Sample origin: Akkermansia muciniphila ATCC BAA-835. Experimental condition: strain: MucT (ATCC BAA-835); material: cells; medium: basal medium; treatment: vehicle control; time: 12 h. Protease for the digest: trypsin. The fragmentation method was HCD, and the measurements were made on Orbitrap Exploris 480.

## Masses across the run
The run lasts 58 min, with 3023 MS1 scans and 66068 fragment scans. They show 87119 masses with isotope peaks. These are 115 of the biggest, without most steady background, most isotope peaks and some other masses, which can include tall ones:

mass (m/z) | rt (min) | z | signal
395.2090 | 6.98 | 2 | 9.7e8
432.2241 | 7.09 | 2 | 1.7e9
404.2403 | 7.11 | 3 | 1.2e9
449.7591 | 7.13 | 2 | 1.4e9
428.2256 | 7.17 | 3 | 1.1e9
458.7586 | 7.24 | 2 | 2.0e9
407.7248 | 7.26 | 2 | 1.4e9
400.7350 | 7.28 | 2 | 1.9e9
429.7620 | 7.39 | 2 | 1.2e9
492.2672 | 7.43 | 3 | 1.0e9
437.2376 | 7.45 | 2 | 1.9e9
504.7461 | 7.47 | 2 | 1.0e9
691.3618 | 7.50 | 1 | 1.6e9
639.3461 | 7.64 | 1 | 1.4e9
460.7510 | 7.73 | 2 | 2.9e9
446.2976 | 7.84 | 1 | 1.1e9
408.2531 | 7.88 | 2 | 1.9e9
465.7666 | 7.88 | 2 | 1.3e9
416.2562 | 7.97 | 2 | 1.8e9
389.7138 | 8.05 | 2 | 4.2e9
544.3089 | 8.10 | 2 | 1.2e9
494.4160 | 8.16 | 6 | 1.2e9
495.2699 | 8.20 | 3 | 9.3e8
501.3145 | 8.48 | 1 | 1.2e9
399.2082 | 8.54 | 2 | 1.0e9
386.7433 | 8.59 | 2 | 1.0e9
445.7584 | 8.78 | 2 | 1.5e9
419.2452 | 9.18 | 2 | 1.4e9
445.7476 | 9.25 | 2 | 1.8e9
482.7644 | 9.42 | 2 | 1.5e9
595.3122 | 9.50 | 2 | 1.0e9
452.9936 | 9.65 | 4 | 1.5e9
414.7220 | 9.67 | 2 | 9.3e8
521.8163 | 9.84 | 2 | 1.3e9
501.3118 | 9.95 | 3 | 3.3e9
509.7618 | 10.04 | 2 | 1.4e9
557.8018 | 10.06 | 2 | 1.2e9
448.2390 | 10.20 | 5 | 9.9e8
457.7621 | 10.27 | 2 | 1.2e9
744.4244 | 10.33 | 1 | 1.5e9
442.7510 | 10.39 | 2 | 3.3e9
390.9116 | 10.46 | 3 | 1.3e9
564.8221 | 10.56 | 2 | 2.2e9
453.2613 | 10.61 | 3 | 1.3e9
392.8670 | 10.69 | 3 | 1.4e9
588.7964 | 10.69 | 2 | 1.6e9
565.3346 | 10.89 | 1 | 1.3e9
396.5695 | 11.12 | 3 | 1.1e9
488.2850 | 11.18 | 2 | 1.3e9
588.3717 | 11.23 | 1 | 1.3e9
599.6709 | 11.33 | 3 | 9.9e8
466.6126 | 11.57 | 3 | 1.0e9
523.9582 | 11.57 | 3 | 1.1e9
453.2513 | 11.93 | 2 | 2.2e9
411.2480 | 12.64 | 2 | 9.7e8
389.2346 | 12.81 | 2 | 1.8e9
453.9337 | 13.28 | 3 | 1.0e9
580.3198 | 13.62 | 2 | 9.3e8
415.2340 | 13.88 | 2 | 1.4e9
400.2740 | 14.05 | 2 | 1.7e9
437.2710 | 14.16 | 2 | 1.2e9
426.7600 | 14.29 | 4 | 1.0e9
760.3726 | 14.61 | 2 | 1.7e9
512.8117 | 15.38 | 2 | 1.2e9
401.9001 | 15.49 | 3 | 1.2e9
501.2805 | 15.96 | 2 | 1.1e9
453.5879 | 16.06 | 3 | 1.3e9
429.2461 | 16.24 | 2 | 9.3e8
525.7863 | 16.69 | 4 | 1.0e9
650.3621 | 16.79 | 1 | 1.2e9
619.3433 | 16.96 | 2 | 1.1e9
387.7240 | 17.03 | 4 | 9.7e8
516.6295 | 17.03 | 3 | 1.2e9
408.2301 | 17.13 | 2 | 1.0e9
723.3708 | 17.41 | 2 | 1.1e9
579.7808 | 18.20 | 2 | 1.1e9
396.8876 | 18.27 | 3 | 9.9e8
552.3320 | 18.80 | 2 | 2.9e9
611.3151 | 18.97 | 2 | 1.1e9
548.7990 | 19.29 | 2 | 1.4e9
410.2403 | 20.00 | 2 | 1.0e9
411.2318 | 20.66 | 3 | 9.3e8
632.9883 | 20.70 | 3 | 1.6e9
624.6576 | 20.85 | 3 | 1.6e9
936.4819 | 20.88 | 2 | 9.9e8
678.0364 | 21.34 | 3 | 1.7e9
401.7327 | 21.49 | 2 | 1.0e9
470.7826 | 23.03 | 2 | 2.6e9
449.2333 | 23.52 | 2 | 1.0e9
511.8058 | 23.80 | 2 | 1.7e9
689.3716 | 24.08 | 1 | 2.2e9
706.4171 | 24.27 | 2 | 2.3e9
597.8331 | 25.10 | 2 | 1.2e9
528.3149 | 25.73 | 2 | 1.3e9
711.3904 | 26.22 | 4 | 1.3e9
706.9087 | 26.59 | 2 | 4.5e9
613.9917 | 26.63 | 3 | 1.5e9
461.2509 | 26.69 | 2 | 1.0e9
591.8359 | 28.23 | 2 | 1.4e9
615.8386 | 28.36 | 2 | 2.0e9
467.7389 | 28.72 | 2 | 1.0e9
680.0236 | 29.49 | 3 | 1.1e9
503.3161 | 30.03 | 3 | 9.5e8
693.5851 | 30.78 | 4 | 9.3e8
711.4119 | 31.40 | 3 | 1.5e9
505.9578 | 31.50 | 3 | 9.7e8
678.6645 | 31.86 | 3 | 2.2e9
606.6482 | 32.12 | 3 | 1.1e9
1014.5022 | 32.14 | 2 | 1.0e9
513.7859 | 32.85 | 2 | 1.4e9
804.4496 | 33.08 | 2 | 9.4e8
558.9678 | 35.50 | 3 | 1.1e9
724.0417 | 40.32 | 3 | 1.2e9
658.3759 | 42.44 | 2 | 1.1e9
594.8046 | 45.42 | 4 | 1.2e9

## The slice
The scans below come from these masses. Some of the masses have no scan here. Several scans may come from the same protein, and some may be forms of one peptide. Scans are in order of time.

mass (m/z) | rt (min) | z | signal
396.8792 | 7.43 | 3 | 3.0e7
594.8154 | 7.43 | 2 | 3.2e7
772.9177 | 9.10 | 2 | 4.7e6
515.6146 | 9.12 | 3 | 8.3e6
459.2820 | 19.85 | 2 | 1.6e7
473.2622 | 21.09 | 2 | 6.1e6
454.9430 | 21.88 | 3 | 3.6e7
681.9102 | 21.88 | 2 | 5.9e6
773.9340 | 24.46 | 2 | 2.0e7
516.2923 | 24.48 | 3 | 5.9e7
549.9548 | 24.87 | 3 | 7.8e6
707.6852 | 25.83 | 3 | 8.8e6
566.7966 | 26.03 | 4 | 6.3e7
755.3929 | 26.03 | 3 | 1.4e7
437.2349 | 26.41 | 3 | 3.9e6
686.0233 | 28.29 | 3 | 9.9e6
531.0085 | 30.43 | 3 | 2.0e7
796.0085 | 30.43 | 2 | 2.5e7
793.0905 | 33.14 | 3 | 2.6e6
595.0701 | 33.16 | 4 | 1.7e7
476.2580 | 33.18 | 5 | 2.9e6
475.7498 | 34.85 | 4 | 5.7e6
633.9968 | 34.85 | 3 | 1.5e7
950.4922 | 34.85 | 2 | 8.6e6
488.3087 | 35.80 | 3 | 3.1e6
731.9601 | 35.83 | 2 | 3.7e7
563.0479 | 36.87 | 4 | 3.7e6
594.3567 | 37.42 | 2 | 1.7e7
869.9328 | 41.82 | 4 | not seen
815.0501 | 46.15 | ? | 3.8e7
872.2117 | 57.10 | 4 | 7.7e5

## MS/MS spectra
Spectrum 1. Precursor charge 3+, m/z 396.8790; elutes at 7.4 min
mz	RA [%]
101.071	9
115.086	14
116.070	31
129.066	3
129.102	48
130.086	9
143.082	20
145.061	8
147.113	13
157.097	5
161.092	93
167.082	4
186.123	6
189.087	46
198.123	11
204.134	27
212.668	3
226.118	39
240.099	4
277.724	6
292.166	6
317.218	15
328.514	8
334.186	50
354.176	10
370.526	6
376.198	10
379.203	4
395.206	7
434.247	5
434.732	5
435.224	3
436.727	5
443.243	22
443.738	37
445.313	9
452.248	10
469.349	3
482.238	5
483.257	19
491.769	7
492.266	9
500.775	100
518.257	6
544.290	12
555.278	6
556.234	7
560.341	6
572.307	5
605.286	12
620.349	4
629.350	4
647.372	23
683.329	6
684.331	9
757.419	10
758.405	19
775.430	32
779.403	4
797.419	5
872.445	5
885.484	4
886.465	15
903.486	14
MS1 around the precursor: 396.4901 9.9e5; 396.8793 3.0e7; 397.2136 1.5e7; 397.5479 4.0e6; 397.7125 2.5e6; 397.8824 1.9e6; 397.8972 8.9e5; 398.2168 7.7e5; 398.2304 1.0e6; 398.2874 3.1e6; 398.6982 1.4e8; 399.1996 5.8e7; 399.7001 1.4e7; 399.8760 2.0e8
Assignments: y1 147.113; y2 204.134; y3 317.218; y4 445.313; y5 560.341; y6 647.372; y7 775.430; y8 903.486; y8²⁺ 452.248; y9²⁺ 500.775; y9³⁺ 334.186; y10²⁺ 544.290; b2 189.087; y1-H2O 129.102; y1-NH3 130.086; y2-H2O 186.123; y7-H2O 757.419; y7-NH3 758.405; y8-H2O 885.484; y8-NH3 886.465; y8-H2O²⁺ 443.243; y8-NH3²⁺ 443.738; y9-H2O²⁺ 491.769; y9-NH3²⁺ 492.266; a2 161.092; internal PQ-CO 198.123; internal PQ 226.118; internal PQQ 354.176; internal PQQSD 556.234; internal PQQSDK 684.331; imm(Q) 101.071
Proposed sequence: TSPQQSDKIGK, probability 0.99
Source protein: site-specific DNA-methyltransferase (cytosine-N(4)-specific) (Amuc_0325, B2UMV9)

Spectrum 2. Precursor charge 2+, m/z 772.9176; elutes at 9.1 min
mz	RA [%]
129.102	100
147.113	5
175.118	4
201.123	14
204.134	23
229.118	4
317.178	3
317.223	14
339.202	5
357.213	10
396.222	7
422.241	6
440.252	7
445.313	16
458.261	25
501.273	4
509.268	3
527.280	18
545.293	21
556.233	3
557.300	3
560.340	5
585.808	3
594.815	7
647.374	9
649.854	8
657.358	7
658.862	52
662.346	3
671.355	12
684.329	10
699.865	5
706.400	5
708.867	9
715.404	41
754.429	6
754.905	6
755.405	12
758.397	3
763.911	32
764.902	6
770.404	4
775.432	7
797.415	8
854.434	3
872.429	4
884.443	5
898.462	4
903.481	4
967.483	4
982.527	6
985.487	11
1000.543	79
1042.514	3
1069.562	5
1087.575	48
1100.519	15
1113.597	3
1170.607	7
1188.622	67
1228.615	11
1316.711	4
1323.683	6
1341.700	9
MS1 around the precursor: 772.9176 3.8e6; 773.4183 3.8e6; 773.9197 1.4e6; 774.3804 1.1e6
Compared with scan 1, this peptide measures about 356.21 Da heavier. Shared peaks include scan 1's y1, y2, y4, y5, y6, y7 and y8. Moved by the same mass: scan 1's b2 to 545.293 (b5 here).
Assignments: y1 147.113; y2 204.134; y4 445.313; y5 560.340; y6 647.374; y7 775.432; y8 903.481; y9 1000.543; y10 1087.575; y11 1188.622; y11²⁺ 594.815; y12 1316.711; y12²⁺ 658.862; y13²⁺ 715.404; b2 229.118; b3 357.213; b4 458.261; b5 545.293; b7 770.404; b8 898.462; b9 985.487; b10 1100.519; b11 1228.615; b12 1341.700; b12²⁺ 671.355; b13²⁺ 699.865; y1-H2O 129.102; y7-NH3 758.397; y9-H2O 982.527; y10-H2O 1069.562; y11-H2O 1170.607; y11-H2O²⁺ 585.808; y12-H2O²⁺ 649.854; y13-H2O²⁺ 706.400; b3-H2O 339.202; b4-H2O 440.252; b5-H2O 527.280; b9-H2O 967.483; b12-H2O 1323.683; b12-H2O²⁺ 662.346; a2 201.123; precursor-H2O²⁺ 763.911; internal PQQSD 556.233; internal PQQSDK 684.329
Proposed sequence: DLKTSPQQSDKIGK, probability 0.99
Source protein: site-specific DNA-methyltransferase (cytosine-N(4)-specific) (Amuc_0325, B2UMV9)

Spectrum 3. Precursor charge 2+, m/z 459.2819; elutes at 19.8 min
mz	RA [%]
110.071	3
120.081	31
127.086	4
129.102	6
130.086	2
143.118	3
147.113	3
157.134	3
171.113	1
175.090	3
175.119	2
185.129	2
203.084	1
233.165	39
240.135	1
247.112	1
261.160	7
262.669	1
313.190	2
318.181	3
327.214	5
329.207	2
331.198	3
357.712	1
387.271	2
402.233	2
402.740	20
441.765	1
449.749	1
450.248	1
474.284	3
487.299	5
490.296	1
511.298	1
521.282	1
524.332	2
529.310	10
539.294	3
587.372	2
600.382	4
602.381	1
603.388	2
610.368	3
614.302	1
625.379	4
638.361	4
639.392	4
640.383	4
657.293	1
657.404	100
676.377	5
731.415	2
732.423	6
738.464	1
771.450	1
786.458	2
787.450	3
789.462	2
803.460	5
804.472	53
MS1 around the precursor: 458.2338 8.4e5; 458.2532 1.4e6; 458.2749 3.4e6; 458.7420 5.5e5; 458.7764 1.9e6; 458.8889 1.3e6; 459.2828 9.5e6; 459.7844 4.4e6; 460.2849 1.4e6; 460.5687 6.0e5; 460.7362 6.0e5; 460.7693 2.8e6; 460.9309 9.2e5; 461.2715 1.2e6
Assignments: y1 147.113; y3 261.160; y7 732.423; y8 789.462; b6 657.404; b6²⁺ 329.207; b7²⁺ 357.712; b8 771.450; y1-H2O 129.102; y1-NH3 130.086; b6-H2O 639.392; b6-NH3 640.383
Proposed sequence: KGITRTGGK, probability 0.75 / another sequence or form, probability 0.25
Source protein: Uncharacterized protein (CXU22_03890, A0A2N8HF86), if the peptide is right
Probable co-eluting peptide: RPTPSVITHLVR, charge 3, m/z 459.28; its peaks: y1 175.119; y3 387.271; y4 524.332; b5 539.294; y5 625.379; b6 638.361; y6 738.464

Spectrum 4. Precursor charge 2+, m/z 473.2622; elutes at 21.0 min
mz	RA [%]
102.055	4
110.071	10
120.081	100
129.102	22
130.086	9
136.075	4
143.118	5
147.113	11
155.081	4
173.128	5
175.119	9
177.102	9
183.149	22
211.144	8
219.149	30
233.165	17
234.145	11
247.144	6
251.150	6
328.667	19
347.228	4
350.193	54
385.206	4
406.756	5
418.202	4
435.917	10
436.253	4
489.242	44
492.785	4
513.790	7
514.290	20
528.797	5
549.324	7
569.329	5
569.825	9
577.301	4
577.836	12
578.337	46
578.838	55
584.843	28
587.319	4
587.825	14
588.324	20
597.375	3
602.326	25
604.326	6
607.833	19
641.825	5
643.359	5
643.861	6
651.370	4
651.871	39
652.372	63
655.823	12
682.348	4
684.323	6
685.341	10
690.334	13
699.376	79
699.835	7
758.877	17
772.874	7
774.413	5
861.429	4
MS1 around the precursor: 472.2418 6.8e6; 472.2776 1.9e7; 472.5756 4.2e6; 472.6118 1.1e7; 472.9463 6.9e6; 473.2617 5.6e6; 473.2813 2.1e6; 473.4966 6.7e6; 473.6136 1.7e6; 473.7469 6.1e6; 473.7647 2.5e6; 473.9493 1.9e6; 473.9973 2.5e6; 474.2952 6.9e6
Assignments: y1 175.119; y3 418.202; y4 489.242; y5 602.326; y6 699.376; y6²⁺ 350.193; b2 247.144; y6-NH3 682.348; a2 219.149; imm(E) 102.055; imm(F) 120.081
Proposed sequence: VFPIANER, probability 0.99
Source protein: site-specific DNA-methyltransferase (cytosine-N(4)-specific) (Amuc_0325, B2UMV9)

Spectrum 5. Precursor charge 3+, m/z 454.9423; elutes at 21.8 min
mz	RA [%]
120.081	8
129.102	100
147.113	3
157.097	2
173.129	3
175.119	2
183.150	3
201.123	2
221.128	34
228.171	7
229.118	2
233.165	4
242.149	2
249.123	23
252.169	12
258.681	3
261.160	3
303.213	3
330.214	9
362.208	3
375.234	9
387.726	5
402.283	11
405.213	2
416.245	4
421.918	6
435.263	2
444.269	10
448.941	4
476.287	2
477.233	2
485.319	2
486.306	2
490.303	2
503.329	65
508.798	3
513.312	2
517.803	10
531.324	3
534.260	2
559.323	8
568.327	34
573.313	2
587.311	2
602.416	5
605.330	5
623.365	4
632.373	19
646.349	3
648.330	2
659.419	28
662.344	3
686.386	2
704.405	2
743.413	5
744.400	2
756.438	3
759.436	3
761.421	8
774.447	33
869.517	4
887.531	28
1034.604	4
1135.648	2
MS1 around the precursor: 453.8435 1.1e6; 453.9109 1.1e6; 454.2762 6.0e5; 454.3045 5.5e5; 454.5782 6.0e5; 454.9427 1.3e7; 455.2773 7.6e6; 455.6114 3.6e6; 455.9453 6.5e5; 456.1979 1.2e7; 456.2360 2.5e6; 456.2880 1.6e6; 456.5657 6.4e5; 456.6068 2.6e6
Assignments: y1 147.113; y2 303.213; y3 402.283; y4 503.329; y4²⁺ 252.169; y6 659.419; y6²⁺ 330.214; y7 774.447; y7²⁺ 387.726; y8 887.531; y8²⁺ 444.269; y9 1034.604; y9²⁺ 517.803; y10 1135.648; y10²⁺ 568.327; y11²⁺ 632.373; y11³⁺ 421.918; b2 228.171; b4 476.287; b6 704.405; b7 761.421; y1-H2O 129.102; y4-H2O 485.319; y4-NH3 486.306; y7-H2O 756.438; y8-H2O 869.517; y8-H2O²⁺ 435.263; y9-H2O²⁺ 508.798; y10-H2O²⁺ 559.323; y11-H2O²⁺ 623.365; b6-H2O 686.386; b7-H2O 743.413; b7-NH3 744.400; precursor-H2O³⁺ 448.941; internal GV 157.097; internal VT-CO 173.129; internal VT 201.123; internal TF-CO 221.128; internal LD 229.118; internal FL-CO 233.165; internal TF 249.123; internal FL 261.160; internal TFL 362.208; internal TFLD 477.233; internal KTFL 490.303; imm(F) 120.081
Proposed sequence: VKTFLDGVTVRK, probability 0.99
Source protein: Leucine--tRNA ligase (leuS, B2UM29)

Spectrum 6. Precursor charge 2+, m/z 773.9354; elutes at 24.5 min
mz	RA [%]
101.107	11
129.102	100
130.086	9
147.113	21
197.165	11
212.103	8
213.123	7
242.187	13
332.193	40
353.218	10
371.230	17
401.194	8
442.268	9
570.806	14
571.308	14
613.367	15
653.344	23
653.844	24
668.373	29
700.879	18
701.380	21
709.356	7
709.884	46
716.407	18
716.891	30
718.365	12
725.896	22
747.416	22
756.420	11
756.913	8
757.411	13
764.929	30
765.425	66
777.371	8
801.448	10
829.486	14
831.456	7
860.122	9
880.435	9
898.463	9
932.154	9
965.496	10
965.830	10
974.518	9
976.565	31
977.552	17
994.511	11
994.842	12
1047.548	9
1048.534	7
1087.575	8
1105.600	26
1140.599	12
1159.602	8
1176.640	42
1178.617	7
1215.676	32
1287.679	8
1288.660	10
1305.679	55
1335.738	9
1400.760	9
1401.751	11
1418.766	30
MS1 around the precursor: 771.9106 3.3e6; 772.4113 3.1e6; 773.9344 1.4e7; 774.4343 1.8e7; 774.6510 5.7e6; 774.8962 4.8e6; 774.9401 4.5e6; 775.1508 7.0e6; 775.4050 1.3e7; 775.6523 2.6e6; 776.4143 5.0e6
Assignments: y1 147.113; y3 332.193; y6 716.407; y7 829.486; y8 976.565; y9 1105.600; y10 1176.640; y11 1305.679; y11²⁺ 653.344; y12 1418.766; y12²⁺ 709.884; b2 242.187; b3 371.230; b4 442.268; b5 571.308; b7 831.456; b10 1215.676; b12 1400.760; b12²⁺ 700.879; y1-H2O 129.102; y1-NH3 130.086; y9-H2O 1087.575; y10-NH3 1159.602; y11-H2O 1287.679; y11-NH3 1288.660; y12-NH3 1401.751; y12-NH3²⁺ 701.380; b3-H2O 353.218; a1 101.107; precursor-H2O²⁺ 764.929; precursor-NH3²⁺ 765.425; y11²⁺ isotope 653.844
Proposed sequence: KLEAEFIRLDGQK, probability 0.99
Source protein: SLA1 homology domain-containing protein (Amuc_1423, B2UKX2)

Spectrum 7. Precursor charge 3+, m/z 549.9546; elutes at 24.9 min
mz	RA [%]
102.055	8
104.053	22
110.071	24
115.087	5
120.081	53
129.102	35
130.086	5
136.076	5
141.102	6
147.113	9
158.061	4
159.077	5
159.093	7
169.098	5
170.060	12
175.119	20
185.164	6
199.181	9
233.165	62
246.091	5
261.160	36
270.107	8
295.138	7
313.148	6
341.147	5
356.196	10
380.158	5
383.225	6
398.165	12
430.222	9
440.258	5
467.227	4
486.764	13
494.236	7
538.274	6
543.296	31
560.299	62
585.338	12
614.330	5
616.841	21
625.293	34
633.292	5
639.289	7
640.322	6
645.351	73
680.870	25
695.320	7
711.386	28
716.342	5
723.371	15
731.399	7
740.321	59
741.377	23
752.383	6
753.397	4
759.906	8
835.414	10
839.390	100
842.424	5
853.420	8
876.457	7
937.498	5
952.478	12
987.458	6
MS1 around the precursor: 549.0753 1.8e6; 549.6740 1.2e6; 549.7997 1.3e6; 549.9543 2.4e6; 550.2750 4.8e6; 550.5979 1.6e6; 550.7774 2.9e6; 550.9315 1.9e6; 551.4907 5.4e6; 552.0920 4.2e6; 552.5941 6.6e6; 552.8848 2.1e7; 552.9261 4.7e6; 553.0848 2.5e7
Assignments: y1 175.119; y8²⁺ 430.222; y9²⁺ 486.764; y10²⁺ 560.299; y11²⁺ 616.841; y12²⁺ 645.351; y13²⁺ 680.870; y14²⁺ 731.399; y15²⁺ 759.906; b3-H2O 270.107; b4-H2O 341.147; b5-H2O 398.165; a1 102.055; a2 159.077; imm(F) 120.081
Proposed sequence: EGTAGIFLGTTRPGDR, probability 0.99
Source protein: SLA1 homology domain-containing protein (Amuc_1423, B2UKX2)

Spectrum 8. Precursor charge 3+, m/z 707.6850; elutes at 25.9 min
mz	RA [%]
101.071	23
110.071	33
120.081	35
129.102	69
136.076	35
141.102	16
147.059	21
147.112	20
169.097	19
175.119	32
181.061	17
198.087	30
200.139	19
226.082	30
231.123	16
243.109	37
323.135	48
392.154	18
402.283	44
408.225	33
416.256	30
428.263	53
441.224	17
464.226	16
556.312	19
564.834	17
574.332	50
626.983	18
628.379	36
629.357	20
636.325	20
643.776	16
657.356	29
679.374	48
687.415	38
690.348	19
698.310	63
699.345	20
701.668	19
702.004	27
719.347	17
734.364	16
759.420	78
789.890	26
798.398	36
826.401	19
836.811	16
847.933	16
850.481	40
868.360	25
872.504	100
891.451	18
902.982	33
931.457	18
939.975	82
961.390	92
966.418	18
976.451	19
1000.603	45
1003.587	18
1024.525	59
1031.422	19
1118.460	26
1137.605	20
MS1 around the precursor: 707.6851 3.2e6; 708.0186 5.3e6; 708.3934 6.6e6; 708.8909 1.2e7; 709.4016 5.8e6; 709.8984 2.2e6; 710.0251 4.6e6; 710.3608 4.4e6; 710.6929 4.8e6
Assignments: y1 147.112; y3 402.283; y5 574.332; y6 687.415; y7 850.481; y8 1024.525; y9 1137.605; y12²⁺ 734.364; y13²⁺ 798.398; y14²⁺ 847.933; y15²⁺ 891.451; y16²⁺ 939.975; y16³⁺ 626.983; b2 243.109; y1-H2O 129.102; y13-NH3²⁺ 789.890; y16-NH3²⁺ 931.457; b2-NH3 226.082; b3-NH3 323.135; a1 101.071; precursor-NH3³⁺ 702.004; imm(Y) 136.076
Proposed sequence: QNPSVQNSEIC[Propionamide]YLGDVRK, probability 0.90
Source protein: site-specific DNA-methyltransferase (cytosine-N(4)-specific) (Amuc_0325, B2UMV9)

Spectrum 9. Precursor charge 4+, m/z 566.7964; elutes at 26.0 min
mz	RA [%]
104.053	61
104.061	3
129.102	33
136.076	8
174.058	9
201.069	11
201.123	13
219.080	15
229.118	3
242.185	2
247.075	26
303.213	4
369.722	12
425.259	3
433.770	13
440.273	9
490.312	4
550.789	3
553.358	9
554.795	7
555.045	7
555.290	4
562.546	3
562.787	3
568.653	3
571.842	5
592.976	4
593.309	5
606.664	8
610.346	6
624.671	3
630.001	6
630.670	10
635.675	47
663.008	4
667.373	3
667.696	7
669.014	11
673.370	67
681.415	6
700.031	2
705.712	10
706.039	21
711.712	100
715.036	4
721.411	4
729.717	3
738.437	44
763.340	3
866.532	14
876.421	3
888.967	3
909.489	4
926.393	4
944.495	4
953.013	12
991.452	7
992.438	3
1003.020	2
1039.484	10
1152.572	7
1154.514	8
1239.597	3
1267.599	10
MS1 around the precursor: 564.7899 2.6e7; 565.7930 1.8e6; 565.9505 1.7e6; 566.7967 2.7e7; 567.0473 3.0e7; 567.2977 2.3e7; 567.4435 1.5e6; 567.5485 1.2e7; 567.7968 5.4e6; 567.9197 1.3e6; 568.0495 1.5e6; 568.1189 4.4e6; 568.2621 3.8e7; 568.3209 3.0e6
Assignments: y2 303.213; y3 440.273; y4 553.358; y5 681.415; y6 738.437; y6²⁺ 369.722; y7 866.532; y7²⁺ 433.770; y8²⁺ 490.312; y9²⁺ 571.842; y13³⁺ 568.653; y14²⁺ 909.489; y14³⁺ 606.664; y15²⁺ 953.013; y15³⁺ 635.675; y16³⁺ 673.370; y17³⁺ 711.712; b2 247.075; y1-H2O 129.102; y6-NH3 721.411; y7-NH3²⁺ 425.259; y15-NH3²⁺ 944.495; a2 219.080; internal LS 201.123; internal DL 229.118; internal LK 242.185; imm(M) 104.053; imm(Y) 136.076
Proposed sequence: MDLSNFREEYLKGQLHRK, probability 0.99
Source protein: Pyridoxamine 5'-phosphate oxidase (Amuc_1262, B2URK2)

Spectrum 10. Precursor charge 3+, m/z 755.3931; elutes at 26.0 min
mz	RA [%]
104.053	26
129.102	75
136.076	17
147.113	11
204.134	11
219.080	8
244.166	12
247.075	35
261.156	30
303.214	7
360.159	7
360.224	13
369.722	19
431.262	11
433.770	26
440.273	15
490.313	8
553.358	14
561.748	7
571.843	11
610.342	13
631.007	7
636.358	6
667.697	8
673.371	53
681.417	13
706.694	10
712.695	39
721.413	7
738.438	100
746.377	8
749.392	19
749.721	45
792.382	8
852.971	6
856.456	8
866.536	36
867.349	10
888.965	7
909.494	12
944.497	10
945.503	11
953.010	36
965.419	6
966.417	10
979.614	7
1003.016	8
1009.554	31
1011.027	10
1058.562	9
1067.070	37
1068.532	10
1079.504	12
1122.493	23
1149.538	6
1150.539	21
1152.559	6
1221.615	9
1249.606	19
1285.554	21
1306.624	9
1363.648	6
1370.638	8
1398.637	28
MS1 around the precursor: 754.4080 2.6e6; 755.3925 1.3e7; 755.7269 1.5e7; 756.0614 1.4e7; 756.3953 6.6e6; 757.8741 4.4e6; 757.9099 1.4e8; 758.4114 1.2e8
The same neutral mass as scan 9, at another charge and at about the same time. Recurring here: that scan's y6²⁺, y7, y7²⁺, y8²⁺, y9²⁺, y14²⁺, y15²⁺ and y16³⁺.
Assignments: y1 147.113; y2 303.214; y3 440.273; y4 553.358; y5 681.417; y6 738.438; y6²⁺ 369.722; y7 866.536; y7²⁺ 433.770; y8 979.614; y8²⁺ 490.313; y9²⁺ 571.843; y14²⁺ 909.494; y15²⁺ 953.010; y16²⁺ 1009.554; y16³⁺ 673.371; y17²⁺ 1067.070; b2 247.075; b3 360.159; b9 1122.493; b9²⁺ 561.748; b10 1285.554; b11 1398.637; b13²⁺ 792.382; y1-H2O 129.102; y6-NH3 721.413; y15-NH3²⁺ 944.497; a2 219.080; a11 1370.638; precursor-H2O³⁺ 749.392; precursor-NH3³⁺ 749.721; imm(M) 104.053; imm(Y) 136.076
Proposed sequence: MDLSNFREEYLKGQLHRK, probability 0.99
Source protein: Pyridoxamine 5'-phosphate oxidase (Amuc_1262, B2URK2)

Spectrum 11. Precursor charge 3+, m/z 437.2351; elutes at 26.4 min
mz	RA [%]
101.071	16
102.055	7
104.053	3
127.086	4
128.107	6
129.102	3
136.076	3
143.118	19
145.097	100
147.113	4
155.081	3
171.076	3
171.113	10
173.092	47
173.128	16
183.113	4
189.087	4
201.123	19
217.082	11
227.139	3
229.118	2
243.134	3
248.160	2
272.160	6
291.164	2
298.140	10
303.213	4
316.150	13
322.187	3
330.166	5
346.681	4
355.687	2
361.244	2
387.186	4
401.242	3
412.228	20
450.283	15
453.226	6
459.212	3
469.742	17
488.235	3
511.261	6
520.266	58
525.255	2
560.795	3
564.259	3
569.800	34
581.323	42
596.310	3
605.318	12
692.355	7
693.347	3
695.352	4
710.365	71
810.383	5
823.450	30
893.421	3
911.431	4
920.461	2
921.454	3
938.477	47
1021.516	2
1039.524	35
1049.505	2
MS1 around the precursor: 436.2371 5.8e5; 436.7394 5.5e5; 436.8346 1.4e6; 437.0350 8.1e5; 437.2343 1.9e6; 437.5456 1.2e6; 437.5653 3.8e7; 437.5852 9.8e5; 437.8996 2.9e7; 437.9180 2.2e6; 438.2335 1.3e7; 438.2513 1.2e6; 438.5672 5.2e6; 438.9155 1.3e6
Assignments: b2 201.123; b3 330.166; b9 1021.516; b9²⁺ 511.261; b2-H2O 183.113; a2 173.128; imm(E) 102.055; imm(Y) 136.076
Proposed sequence: VTEYGKKNTGGR, probability 0.75 / another sequence or form, probability 0.25
Source protein: SLA1 homology domain-containing protein (Amuc_1423, B2UKX2), if the peptide is right

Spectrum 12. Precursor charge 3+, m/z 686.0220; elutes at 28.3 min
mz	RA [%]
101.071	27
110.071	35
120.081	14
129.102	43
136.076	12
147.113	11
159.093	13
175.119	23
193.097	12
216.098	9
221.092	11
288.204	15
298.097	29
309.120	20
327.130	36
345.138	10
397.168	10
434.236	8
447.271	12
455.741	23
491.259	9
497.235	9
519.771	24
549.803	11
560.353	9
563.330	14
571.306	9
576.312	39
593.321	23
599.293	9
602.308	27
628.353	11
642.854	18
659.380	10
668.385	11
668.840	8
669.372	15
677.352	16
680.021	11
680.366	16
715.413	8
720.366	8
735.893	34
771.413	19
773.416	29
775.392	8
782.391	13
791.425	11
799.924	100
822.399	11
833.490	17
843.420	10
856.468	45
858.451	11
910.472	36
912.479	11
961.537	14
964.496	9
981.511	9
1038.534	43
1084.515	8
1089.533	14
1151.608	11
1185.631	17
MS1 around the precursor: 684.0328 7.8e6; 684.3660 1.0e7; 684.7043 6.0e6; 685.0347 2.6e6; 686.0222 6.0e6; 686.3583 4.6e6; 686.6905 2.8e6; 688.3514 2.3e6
Assignments: y1 147.113; y4 447.271; y5 560.353; y8 833.490; y9 961.537; y10²⁺ 549.803; y11 1185.631; y11²⁺ 593.321; y12²⁺ 642.854; y13²⁺ 735.893; y14²⁺ 771.413; y15²⁺ 799.924; y16²⁺ 856.468; b3 345.138; y1-H2O 129.102; y15-NH3²⁺ 791.425; b3-H2O 327.130; b5-H2O 497.235; precursor-H2O³⁺ 680.021; imm(Q) 101.071; imm(H) 110.071; imm(W) 159.093
Proposed sequence: ESQLGAWVSHQSSVISGRK, probability 0.99
Source protein: Pyridoxamine 5'-phosphate oxidase (Amuc_1262, B2URK2)

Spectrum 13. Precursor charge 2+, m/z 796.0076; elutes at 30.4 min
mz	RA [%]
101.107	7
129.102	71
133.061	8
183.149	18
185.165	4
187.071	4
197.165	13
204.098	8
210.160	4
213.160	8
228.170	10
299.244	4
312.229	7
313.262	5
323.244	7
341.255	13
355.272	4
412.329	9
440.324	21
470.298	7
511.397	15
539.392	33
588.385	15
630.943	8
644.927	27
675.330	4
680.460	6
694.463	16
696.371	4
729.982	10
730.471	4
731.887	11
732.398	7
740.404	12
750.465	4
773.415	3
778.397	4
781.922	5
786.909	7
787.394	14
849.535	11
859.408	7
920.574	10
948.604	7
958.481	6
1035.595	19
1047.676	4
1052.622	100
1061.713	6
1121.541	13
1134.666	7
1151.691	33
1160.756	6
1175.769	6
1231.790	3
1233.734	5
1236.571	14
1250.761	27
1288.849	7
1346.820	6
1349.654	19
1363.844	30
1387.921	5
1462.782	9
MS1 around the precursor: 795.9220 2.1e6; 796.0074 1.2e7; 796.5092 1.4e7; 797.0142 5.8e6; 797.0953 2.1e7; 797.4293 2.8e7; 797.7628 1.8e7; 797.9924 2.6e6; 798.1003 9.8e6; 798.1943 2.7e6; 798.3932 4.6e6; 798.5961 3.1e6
Assignments: y1 133.061; y2 204.098; y10 1052.622; y11 1151.691; y12 1250.761; y13 1363.844; b2 228.170; b3 341.255; b4 440.324; b5 539.392; b10 1061.713; b11 1175.769; b11²⁺ 588.385; b12 1288.849; b12²⁺ 644.927; b13 1387.921; b13²⁺ 694.463; b14²⁺ 729.982; y2-NH3 187.071; y10-NH3 1035.595; y11-NH3 1134.666; y12-NH3 1233.734; y13-NH3 1346.820; b2-H2O 210.160; b3-H2O 323.244; a1 101.107; a3 313.262; a4 412.329; a5 511.397; internal VI-CO 185.165; internal VI 213.160; internal VIV 312.229
Proposed sequence: KVIVVPGRLVNIVAN, probability 0.99
Source protein: Leucine--tRNA ligase (leuS, B2UM29)

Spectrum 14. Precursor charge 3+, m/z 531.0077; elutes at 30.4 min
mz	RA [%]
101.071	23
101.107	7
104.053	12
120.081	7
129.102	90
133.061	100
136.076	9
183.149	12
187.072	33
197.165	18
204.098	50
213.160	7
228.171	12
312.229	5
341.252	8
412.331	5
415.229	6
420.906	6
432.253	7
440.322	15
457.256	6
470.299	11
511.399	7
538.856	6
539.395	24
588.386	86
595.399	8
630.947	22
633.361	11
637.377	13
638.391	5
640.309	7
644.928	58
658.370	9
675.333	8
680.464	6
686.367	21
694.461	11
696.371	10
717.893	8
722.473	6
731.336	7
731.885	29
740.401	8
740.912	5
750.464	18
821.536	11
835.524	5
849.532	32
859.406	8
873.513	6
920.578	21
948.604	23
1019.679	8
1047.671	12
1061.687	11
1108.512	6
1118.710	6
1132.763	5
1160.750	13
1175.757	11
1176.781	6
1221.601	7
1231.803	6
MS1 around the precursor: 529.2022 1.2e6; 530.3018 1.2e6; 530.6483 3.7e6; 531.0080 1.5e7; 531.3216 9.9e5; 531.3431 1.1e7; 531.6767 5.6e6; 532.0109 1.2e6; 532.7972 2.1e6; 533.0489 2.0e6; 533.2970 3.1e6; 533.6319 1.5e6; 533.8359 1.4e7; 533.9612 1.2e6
The same neutral mass as scan 13, in a different charge state and at about the same time. The peaks in common include that scan's b4, b5, b11, b11²⁺, b12²⁺, b13²⁺, y1 and y2.
Assignments: y1 133.061; y2 204.098; b2 228.171; b3 341.252; b4 440.322; b5 539.395; b11 1175.757; b11²⁺ 588.386; b12²⁺ 644.928; b13²⁺ 694.461; y2-NH3 187.072; a1 101.107; a4 412.331; a5 511.399; internal VIV 312.229; internal PGRLVN 637.377
Proposed sequence: KVIVVPGRLVNIVAN, probability 0.99
Source protein: Leucine--tRNA ligase (leuS, B2UM29)

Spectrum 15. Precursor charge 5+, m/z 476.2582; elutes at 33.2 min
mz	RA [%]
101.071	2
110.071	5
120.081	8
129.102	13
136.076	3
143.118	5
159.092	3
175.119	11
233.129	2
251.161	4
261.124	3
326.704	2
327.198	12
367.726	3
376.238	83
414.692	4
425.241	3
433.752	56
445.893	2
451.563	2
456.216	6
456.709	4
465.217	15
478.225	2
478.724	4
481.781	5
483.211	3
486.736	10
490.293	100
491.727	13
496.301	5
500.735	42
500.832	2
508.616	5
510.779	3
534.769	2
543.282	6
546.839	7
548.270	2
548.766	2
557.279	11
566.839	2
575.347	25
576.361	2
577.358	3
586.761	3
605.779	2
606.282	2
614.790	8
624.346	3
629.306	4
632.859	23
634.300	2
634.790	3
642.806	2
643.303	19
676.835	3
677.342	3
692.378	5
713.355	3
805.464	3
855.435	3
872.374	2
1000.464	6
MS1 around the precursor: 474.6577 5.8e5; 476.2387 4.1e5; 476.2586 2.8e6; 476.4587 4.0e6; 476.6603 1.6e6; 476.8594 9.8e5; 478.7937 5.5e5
Assignments: y1 175.119; y4 496.301; y5²⁺ 326.704; y6²⁺ 376.238; y6³⁺ 251.161; y7²⁺ 433.752; y8²⁺ 490.293; y8³⁺ 327.198; y9²⁺ 546.839; y10²⁺ 575.347; y11²⁺ 632.859; b5 713.355; b6²⁺ 414.692; b7²⁺ 465.217; b8 1000.464; b8²⁺ 500.735; b9²⁺ 557.279; b10²⁺ 614.790; b11²⁺ 643.303; y6-NH3²⁺ 367.726; y7-NH3²⁺ 425.241; y8-NH3²⁺ 481.781; y11-NH3²⁺ 624.346; b7-H2O²⁺ 456.216; b8-H2O²⁺ 491.727; b9-H2O²⁺ 548.270; b9-NH3²⁺ 548.766; b10-H2O²⁺ 605.779; b10-NH3²⁺ 606.282; b11-H2O²⁺ 634.300; b11-NH3²⁺ 634.790; imm(H) 110.071; imm(F) 120.081; imm(W) 159.092
Proposed sequence: KWNFHDTAIDGILDVRHAIR, probability 0.99
Source protein: site-specific DNA-methyltransferase (cytosine-N(4)-specific) (Amuc_0325, B2UMV9)

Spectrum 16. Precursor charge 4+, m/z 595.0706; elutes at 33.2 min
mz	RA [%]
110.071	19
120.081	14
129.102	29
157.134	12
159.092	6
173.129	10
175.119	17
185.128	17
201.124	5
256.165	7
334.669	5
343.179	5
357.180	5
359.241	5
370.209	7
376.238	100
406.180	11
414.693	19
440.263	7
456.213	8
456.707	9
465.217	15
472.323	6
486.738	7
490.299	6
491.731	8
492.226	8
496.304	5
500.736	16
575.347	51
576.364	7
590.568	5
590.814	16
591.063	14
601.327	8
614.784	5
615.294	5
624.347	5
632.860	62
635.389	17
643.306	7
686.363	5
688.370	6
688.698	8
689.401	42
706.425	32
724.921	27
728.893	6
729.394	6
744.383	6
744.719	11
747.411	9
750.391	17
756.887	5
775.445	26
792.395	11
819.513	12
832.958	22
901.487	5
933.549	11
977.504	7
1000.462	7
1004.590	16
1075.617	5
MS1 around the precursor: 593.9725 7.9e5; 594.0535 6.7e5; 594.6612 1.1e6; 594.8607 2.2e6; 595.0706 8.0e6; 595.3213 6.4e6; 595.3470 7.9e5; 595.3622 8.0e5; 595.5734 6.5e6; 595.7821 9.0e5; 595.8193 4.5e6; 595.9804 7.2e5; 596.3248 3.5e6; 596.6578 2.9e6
Same neutral mass as scan 15, in a different charge state and at about the same time. Recurring here: that scan's b8²⁺, b11²⁺, y1, y4, y6²⁺, y8²⁺, y10²⁺ and y11²⁺.
Assignments: y1 175.119; y3 359.241; y4 496.304; y6²⁺ 376.238; y8²⁺ 490.299; y10²⁺ 575.347; y11²⁺ 632.860; y12²⁺ 689.401; y13²⁺ 724.921; y14²⁺ 775.445; y15²⁺ 832.958; y16²⁺ 901.487; y16³⁺ 601.327; y18³⁺ 688.370; y19³⁺ 750.391; b5²⁺ 357.180; b6²⁺ 414.693; b7²⁺ 465.217; b8 1000.462; b8²⁺ 500.736; b11²⁺ 643.306; y11-NH3²⁺ 624.347; b6-NH3²⁺ 406.180; b7-H2O²⁺ 456.213; b7-NH3²⁺ 456.707; b8-H2O²⁺ 491.731; b8-NH3²⁺ 492.226; precursor-H2O⁴⁺ 590.568; precursor-NH3⁴⁺ 590.814; internal AI-CO 157.134; internal AI 185.128; imm(H) 110.071; imm(F) 120.081; imm(W) 159.092; precursor-NH3⁴⁺ isotope 591.063; y18³⁺ isotope 688.698
Proposed sequence: KWNFHDTAIDGILDVRHAIR, probability 0.99
Source protein: site-specific DNA-methyltransferase (cytosine-N(4)-specific) (Amuc_0325, B2UMV9)

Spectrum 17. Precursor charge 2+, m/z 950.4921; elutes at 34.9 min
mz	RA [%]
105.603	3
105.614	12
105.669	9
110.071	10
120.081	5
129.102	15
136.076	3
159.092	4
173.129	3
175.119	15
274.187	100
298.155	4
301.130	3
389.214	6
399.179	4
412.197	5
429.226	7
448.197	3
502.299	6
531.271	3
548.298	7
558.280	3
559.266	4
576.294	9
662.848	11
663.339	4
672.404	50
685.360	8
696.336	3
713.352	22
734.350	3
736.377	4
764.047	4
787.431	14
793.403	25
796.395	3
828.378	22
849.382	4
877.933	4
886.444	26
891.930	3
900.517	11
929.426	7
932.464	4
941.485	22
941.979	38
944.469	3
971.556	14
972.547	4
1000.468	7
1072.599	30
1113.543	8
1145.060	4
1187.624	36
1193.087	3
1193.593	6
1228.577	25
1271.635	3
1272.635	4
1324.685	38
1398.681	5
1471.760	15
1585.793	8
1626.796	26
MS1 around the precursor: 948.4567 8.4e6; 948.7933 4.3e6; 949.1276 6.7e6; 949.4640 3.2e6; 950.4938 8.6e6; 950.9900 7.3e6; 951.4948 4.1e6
Relative to scan 16, the neutral mass is about 477.28 Da lighter. The peaks in common include scan 16's b8 and y1. Shifted by that mass, divided by the ion's charge: that scan's y16²⁺ to 662.848 (y12²⁺ here).
Assignments: y1 175.119; y2 274.187; y3 389.214; y4 502.299; y6 672.404; y7 787.431; y8 900.517; y9 971.556; y10 1072.599; y11 1187.624; y12 1324.685; y12²⁺ 662.848; y13 1471.760; y13²⁺ 736.377; y14 1585.793; y14²⁺ 793.403; y15²⁺ 886.444; b3 429.226; b4 576.294; b5 713.352; b6 828.378; b7 929.426; b8 1000.468; b9 1113.543; b10 1228.577; b12 1398.681; b14 1626.796; y15-NH3²⁺ 877.933; b2-NH3 298.155; b3-NH3 412.197; b4-H2O 558.280; b4-NH3 559.266; a4 548.298; a5 685.360; precursor-H2O²⁺ 941.485; precursor-NH3²⁺ 941.979; internal WN 301.130; internal NFH 399.179; internal WNF 448.197; imm(H) 110.071; imm(F) 120.081; imm(W) 159.092
Proposed sequence: KWNFHDTAIDGILDVR, probability 0.99
Source protein: site-specific DNA-methyltransferase (cytosine-N(4)-specific) (Amuc_0325, B2UMV9)

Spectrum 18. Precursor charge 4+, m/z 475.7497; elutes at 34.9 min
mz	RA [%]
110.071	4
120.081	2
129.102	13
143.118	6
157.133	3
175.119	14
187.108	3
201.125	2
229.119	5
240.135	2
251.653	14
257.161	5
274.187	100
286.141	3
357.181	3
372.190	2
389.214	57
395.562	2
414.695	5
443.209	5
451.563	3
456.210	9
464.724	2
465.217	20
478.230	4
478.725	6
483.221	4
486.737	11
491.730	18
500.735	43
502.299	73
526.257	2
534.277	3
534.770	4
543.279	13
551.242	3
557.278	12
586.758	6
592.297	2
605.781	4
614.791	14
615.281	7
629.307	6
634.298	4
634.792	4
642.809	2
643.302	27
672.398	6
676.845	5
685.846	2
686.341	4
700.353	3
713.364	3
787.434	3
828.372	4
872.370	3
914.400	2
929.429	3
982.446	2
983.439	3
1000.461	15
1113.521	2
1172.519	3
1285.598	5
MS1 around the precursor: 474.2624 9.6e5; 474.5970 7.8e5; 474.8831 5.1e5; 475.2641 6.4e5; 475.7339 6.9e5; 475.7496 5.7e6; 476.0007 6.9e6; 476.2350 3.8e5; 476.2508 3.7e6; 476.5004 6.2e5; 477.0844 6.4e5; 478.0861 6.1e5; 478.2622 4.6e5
Same neutral mass as scan 17, at another charge and at about the same time. Recurring here: scan 17's b7, b8, y1, y2, y3, y4, y6 and y7.
Assignments: y1 175.119; y2 274.187; y3 389.214; y4 502.299; y4²⁺ 251.653; y6 672.398; y7 787.434; b5²⁺ 357.181; b6 828.372; b6²⁺ 414.695; b7 929.429; b7²⁺ 465.217; b8 1000.461; b8²⁺ 500.735; b9²⁺ 557.278; b10²⁺ 614.791; b11 1285.598; b11²⁺ 643.302; y2-NH3 257.161; y3-NH3 372.190; b7-H2O²⁺ 456.210; b8-H2O 982.446; b8-NH3 983.439; b8-H2O²⁺ 491.730; b10-H2O²⁺ 605.781; b11-H2O²⁺ 634.298; b11-NH3²⁺ 634.792; internal ID-CO 201.125; internal ID 229.119; internal IDG 286.141; imm(H) 110.071; imm(F) 120.081
Proposed sequence: KWNFHDTAIDGILDVR, probability 0.99
Source protein: site-specific DNA-methyltransferase (cytosine-N(4)-specific) (Amuc_0325, B2UMV9)

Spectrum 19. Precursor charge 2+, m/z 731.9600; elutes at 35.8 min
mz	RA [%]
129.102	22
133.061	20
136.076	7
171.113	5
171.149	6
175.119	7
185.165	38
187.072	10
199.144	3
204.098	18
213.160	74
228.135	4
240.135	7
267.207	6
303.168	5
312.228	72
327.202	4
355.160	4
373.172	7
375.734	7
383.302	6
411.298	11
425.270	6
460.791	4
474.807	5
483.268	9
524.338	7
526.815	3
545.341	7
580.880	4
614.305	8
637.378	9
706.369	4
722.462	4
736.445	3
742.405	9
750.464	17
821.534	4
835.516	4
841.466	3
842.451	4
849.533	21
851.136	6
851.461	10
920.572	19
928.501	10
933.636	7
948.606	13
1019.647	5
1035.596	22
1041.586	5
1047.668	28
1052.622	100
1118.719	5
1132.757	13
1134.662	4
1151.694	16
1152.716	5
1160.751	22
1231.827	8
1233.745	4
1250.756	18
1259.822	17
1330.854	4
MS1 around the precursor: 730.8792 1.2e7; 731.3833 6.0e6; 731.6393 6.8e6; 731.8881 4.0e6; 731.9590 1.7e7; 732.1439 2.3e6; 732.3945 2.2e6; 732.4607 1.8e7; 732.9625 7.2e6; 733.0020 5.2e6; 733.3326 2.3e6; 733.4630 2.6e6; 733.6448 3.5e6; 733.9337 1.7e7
Compared with scan 13, the neutral mass is about 128.10 Da lighter. Shared peaks include scan 13's y1, y2, y10, y11 and y12. Moved by the same mass, divided by the ion's charge: that scan's b3 to 213.160 (b2 here), b4 to 312.228 (b3 here), b5 to 411.298 (b4 here), b11 to 1047.668 (b10 here), b11²⁺ to 524.338 (b10²⁺ here).
Assignments: y1 133.061; y2 204.098; y3 303.168; y10 1052.622; y10²⁺ 526.815; y11 1151.694; y12 1250.756; b2 213.160; b3 312.228; b4 411.298; b10 1047.668; b10²⁺ 524.338; b11 1160.751; b11²⁺ 580.880; b12 1259.822; b13 1330.854; y2-NH3 187.072; y10-NH3 1035.596; y11-NH3 1134.662; a2 185.165; a4 383.302; a11 1132.757; a12 1231.827; internal VA 171.113; internal VV-CO 171.149; internal VV 199.144; internal NI 228.135; internal LVN 327.202; internal PGRLVN 637.378
Proposed sequence: VIVVPGRLVNIVAN, probability 0.98
Source protein: Leucine--tRNA ligase (leuS, B2UM29)

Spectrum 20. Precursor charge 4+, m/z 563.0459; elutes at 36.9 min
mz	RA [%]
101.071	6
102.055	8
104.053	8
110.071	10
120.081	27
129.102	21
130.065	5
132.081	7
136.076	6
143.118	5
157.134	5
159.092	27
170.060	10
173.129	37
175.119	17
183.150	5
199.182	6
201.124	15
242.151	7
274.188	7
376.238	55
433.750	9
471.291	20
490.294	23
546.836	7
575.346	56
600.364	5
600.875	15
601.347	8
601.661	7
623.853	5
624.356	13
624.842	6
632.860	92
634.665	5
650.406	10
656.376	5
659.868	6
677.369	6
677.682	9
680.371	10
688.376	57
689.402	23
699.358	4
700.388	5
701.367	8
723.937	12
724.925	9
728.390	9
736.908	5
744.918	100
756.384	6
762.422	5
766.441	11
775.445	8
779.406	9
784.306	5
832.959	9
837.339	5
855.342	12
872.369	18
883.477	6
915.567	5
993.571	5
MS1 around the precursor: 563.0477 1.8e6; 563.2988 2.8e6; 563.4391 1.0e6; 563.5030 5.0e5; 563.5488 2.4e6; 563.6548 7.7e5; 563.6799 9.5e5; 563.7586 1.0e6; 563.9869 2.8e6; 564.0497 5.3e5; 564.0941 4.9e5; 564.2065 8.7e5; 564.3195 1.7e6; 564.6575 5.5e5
Relative to scan 16, this peptide measures about 128.10 Da lighter. The peaks in common include that scan's y6²⁺, y8²⁺, y10²⁺, y11²⁺, y12²⁺, y13²⁺, y14²⁺ and y15²⁺. Shifted by that mass: that scan's b8 to 872.369 (b7 here).
Assignments: y1 175.119; y6²⁺ 376.238; y7²⁺ 433.750; y8²⁺ 490.294; y9²⁺ 546.836; y10²⁺ 575.346; y11²⁺ 632.860; y12²⁺ 689.402; y13²⁺ 724.925; y14²⁺ 775.445; y15²⁺ 832.959; b7 872.369; y11-H2O²⁺ 623.853; y14-H2O²⁺ 766.441; b6-NH3 784.306; b7-NH3 855.342; imm(H) 110.071; imm(F) 120.081; imm(W) 159.092
Proposed sequence: WNFHDTAIDGILDVRHAIR, probability 0.99
Source protein: site-specific DNA-methyltransferase (cytosine-N(4)-specific) (Amuc_0325, B2UMV9)

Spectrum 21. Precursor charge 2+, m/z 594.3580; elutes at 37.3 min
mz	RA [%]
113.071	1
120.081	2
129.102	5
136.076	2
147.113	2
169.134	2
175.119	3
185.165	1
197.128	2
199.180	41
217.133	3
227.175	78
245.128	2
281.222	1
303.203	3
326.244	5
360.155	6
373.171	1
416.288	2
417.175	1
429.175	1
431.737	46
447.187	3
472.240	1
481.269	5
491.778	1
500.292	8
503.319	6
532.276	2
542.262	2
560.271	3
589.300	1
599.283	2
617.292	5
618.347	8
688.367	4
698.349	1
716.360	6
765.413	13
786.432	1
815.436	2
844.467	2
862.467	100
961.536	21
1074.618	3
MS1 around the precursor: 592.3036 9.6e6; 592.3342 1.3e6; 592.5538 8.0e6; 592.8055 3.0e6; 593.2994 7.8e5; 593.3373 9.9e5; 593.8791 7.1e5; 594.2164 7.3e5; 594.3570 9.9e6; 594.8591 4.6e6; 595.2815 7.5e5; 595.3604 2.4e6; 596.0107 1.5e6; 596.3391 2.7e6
Assignments: y1 147.113; y3 303.203; y4 416.288; y5 503.319; y6 618.347; y7 765.413; y8 862.467; y8²⁺ 431.737; y9 961.536; y9²⁺ 481.269; y10 1074.618; b2 227.175; b3 326.244; y1-H2O 129.102; a2 199.180; internal VP-CO 169.134; internal VP 197.128; internal PF-CO 217.133; internal PF 245.128; internal PFD 360.155; internal DSLG 373.171; internal PFDS 447.187; internal PFDSL 560.271; internal PFDSLG 617.292; imm(F) 120.081
Proposed sequence: ILVPFDSLGVK, probability 0.99
Source protein: SLA1 homology domain-containing protein (Amuc_1423, B2UKX2)

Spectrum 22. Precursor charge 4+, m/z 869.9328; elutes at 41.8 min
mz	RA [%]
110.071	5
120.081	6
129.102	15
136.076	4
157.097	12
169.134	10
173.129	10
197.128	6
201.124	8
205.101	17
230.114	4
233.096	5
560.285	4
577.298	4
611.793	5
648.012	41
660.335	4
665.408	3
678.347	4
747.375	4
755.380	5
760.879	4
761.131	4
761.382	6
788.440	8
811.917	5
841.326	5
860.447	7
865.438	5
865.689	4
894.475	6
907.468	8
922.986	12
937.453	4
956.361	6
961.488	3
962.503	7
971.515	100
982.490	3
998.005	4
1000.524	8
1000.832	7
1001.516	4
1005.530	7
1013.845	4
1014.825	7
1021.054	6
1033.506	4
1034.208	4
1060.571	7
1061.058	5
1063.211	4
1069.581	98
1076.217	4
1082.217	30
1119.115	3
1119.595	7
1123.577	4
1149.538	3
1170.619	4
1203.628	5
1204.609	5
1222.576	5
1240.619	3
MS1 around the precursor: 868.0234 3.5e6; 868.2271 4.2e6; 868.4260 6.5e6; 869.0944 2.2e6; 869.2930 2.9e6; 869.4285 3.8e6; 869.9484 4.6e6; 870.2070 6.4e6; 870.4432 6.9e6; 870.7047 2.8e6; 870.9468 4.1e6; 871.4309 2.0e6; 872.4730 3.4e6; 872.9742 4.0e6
Assignments: y13²⁺ 755.380; y14²⁺ 811.917; y17²⁺ 962.503; y18²⁺ 998.005; y20²⁺ 1119.595; y26³⁺ 1000.524; y27³⁺ 1034.208; y28³⁺ 1063.211; y29³⁺ 1082.217; b2 233.096; y1-H2O 129.102; y2-NH3 201.124; y7-NH3 747.375; y12-NH3²⁺ 678.347; a2 205.101; precursor-H2O⁴⁺ 865.438; precursor-NH3⁴⁺ 865.689; imm(H) 110.071; imm(Y) 136.076
Proposed sequence: TMGSTYVIDRDKDASTLIHELTHQLMSSQAK, probability 0.90
Source protein: SLA1 homology domain-containing protein (Amuc_1423, B2UKX2)

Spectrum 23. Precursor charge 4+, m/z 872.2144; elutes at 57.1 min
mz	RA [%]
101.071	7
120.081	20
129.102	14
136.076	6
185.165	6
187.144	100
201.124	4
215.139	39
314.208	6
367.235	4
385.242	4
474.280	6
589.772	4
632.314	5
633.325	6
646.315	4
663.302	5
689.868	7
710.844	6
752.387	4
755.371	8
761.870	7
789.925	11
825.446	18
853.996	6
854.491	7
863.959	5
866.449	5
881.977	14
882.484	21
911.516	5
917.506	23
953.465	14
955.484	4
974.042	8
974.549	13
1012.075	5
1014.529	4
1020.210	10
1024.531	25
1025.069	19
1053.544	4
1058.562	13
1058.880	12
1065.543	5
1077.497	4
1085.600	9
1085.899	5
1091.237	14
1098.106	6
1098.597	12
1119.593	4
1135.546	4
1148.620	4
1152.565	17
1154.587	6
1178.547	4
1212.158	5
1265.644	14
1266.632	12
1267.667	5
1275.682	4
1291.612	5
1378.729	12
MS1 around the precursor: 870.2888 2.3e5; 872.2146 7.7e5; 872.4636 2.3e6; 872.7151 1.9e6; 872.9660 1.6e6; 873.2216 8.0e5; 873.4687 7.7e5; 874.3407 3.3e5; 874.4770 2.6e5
Assignments: y4 474.280; y6 752.387; y8 953.465; y10 1152.565; y11 1265.644; y11²⁺ 633.325; y12 1378.729; y12²⁺ 689.868; y14²⁺ 789.925; y15²⁺ 825.446; y16²⁺ 881.977; y17²⁺ 917.506; y18²⁺ 974.042; y20²⁺ 1098.106; y29³⁺ 1091.237; b2 215.139; b3 314.208; b10 1178.547; b10²⁺ 589.772; b11 1291.612; b11²⁺ 646.315; y1-H2O 129.102; b12-H2O²⁺ 710.844; a2 187.144; internal SI 201.124; imm(Q) 101.071; imm(F) 120.081; imm(Y) 136.076; y16²⁺ isotope 882.484; y18²⁺ isotope 974.549
Proposed sequence: TIVDNDDYKNLFTIALASIIIQASNMFRNGK, probability 0.90
Source protein: site-specific DNA-methyltransferase (cytosine-N(4)-specific) (Amuc_0325, B2UMV9)

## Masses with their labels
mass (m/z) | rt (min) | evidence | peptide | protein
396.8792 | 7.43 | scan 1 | TSPQQSDKIGK | site-specific DNA-methyltransferase (cytosine-N(4)-specific) (B2UMV9)
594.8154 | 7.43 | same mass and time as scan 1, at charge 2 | TSPQQSDKIGK | site-specific DNA-methyltransferase (cytosine-N(4)-specific) (B2UMV9)
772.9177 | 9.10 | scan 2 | DLKTSPQQSDKIGK | site-specific DNA-methyltransferase (cytosine-N(4)-specific) (B2UMV9)
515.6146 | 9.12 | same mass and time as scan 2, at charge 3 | DLKTSPQQSDKIGK | site-specific DNA-methyltransferase (cytosine-N(4)-specific) (B2UMV9)
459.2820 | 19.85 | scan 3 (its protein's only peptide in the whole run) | KGITRTGGK (uncertain) | Uncharacterized protein (A0A2N8HF86), if the peptide is right (rests on one peptide)
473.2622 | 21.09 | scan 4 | VFPIANER | site-specific DNA-methyltransferase (cytosine-N(4)-specific) (B2UMV9)
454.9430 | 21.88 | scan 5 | VKTFLDGVTVRK | leuS
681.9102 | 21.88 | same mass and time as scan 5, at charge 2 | VKTFLDGVTVRK | leuS
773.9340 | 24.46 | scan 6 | KLEAEFIRLDGQK | SLA1 homology domain-containing protein (B2UKX2)
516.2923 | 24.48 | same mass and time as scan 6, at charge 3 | KLEAEFIRLDGQK | SLA1 homology domain-containing protein (B2UKX2)
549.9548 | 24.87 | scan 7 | EGTAGIFLGTTRPGDR | SLA1 homology domain-containing protein (B2UKX2)
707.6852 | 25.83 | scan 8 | QNPSVQNSEIC[Propionamide]YLGDVRK | site-specific DNA-methyltransferase (cytosine-N(4)-specific) (B2UMV9)
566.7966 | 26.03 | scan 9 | MDLSNFREEYLKGQLHRK | Pyridoxamine 5'-phosphate oxidase (B2URK2)
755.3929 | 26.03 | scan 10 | MDLSNFREEYLKGQLHRK | Pyridoxamine 5'-phosphate oxidase (B2URK2)
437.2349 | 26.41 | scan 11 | VTEYGKKNTGGR (uncertain) | SLA1 homology domain-containing protein (B2UKX2), if the peptide is right
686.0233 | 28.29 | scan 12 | ESQLGAWVSHQSSVISGRK | Pyridoxamine 5'-phosphate oxidase (B2URK2)
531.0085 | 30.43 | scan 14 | KVIVVPGRLVNIVAN | leuS
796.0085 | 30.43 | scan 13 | KVIVVPGRLVNIVAN | leuS
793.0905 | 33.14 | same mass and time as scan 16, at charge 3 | KWNFHDTAIDGILDVRHAIR | site-specific DNA-methyltransferase (cytosine-N(4)-specific) (B2UMV9)
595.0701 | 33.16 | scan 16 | KWNFHDTAIDGILDVRHAIR | site-specific DNA-methyltransferase (cytosine-N(4)-specific) (B2UMV9)
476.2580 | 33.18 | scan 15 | KWNFHDTAIDGILDVRHAIR | site-specific DNA-methyltransferase (cytosine-N(4)-specific) (B2UMV9)
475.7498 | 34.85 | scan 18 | KWNFHDTAIDGILDVR | site-specific DNA-methyltransferase (cytosine-N(4)-specific) (B2UMV9)
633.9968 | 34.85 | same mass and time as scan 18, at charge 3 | KWNFHDTAIDGILDVR | site-specific DNA-methyltransferase (cytosine-N(4)-specific) (B2UMV9)
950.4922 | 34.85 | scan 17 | KWNFHDTAIDGILDVR | site-specific DNA-methyltransferase (cytosine-N(4)-specific) (B2UMV9)
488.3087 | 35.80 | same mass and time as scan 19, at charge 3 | VIVVPGRLVNIVAN | leuS
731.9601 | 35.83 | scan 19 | VIVVPGRLVNIVAN | leuS
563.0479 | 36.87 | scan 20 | WNFHDTAIDGILDVRHAIR | site-specific DNA-methyltransferase (cytosine-N(4)-specific) (B2UMV9)
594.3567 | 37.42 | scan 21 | ILVPFDSLGVK | SLA1 homology domain-containing protein (B2UKX2)
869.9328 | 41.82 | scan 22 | TMGSTYVIDRDKDASTLIHELTHQLMSSQAK | SLA1 homology domain-containing protein (B2UKX2)
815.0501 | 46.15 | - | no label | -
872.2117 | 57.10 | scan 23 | TIVDNDDYKNLFTIALASIIIQASNMFRNGK | site-specific DNA-methyltransferase (cytosine-N(4)-specific) (B2UMV9)

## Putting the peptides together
- Scans 1, 2, 4, 8, 15, 16, 17, 18, 20 and 23: 8 peptides of site-specific DNA-methyltransferase (cytosine-N(4)-specific) (Amuc_0325, B2UMV9). These scans cover residues 142-192, 232-249, 313-320 and 407-420 of its 431 residues.
- Scans 5, 13, 14 and 19: 3 peptides of Leucine--tRNA ligase (leuS, B2UM29). These scans cover residues 832-857 of its 857 residues.
- Scans 6, 7, 21 and 22: 4 peptides of SLA1 homology domain-containing protein (Amuc_1423, B2UKX2). These scans cover residues 44-56, 194-209 and 212-253 of its 403 residues. Scan 11 may belong here too.
- Scans 9, 10 and 12: 2 peptides of Pyridoxamine 5'-phosphate oxidase (Amuc_1262, B2URK2). These scans cover residues 1-18 and 129-147 of its 212 residues.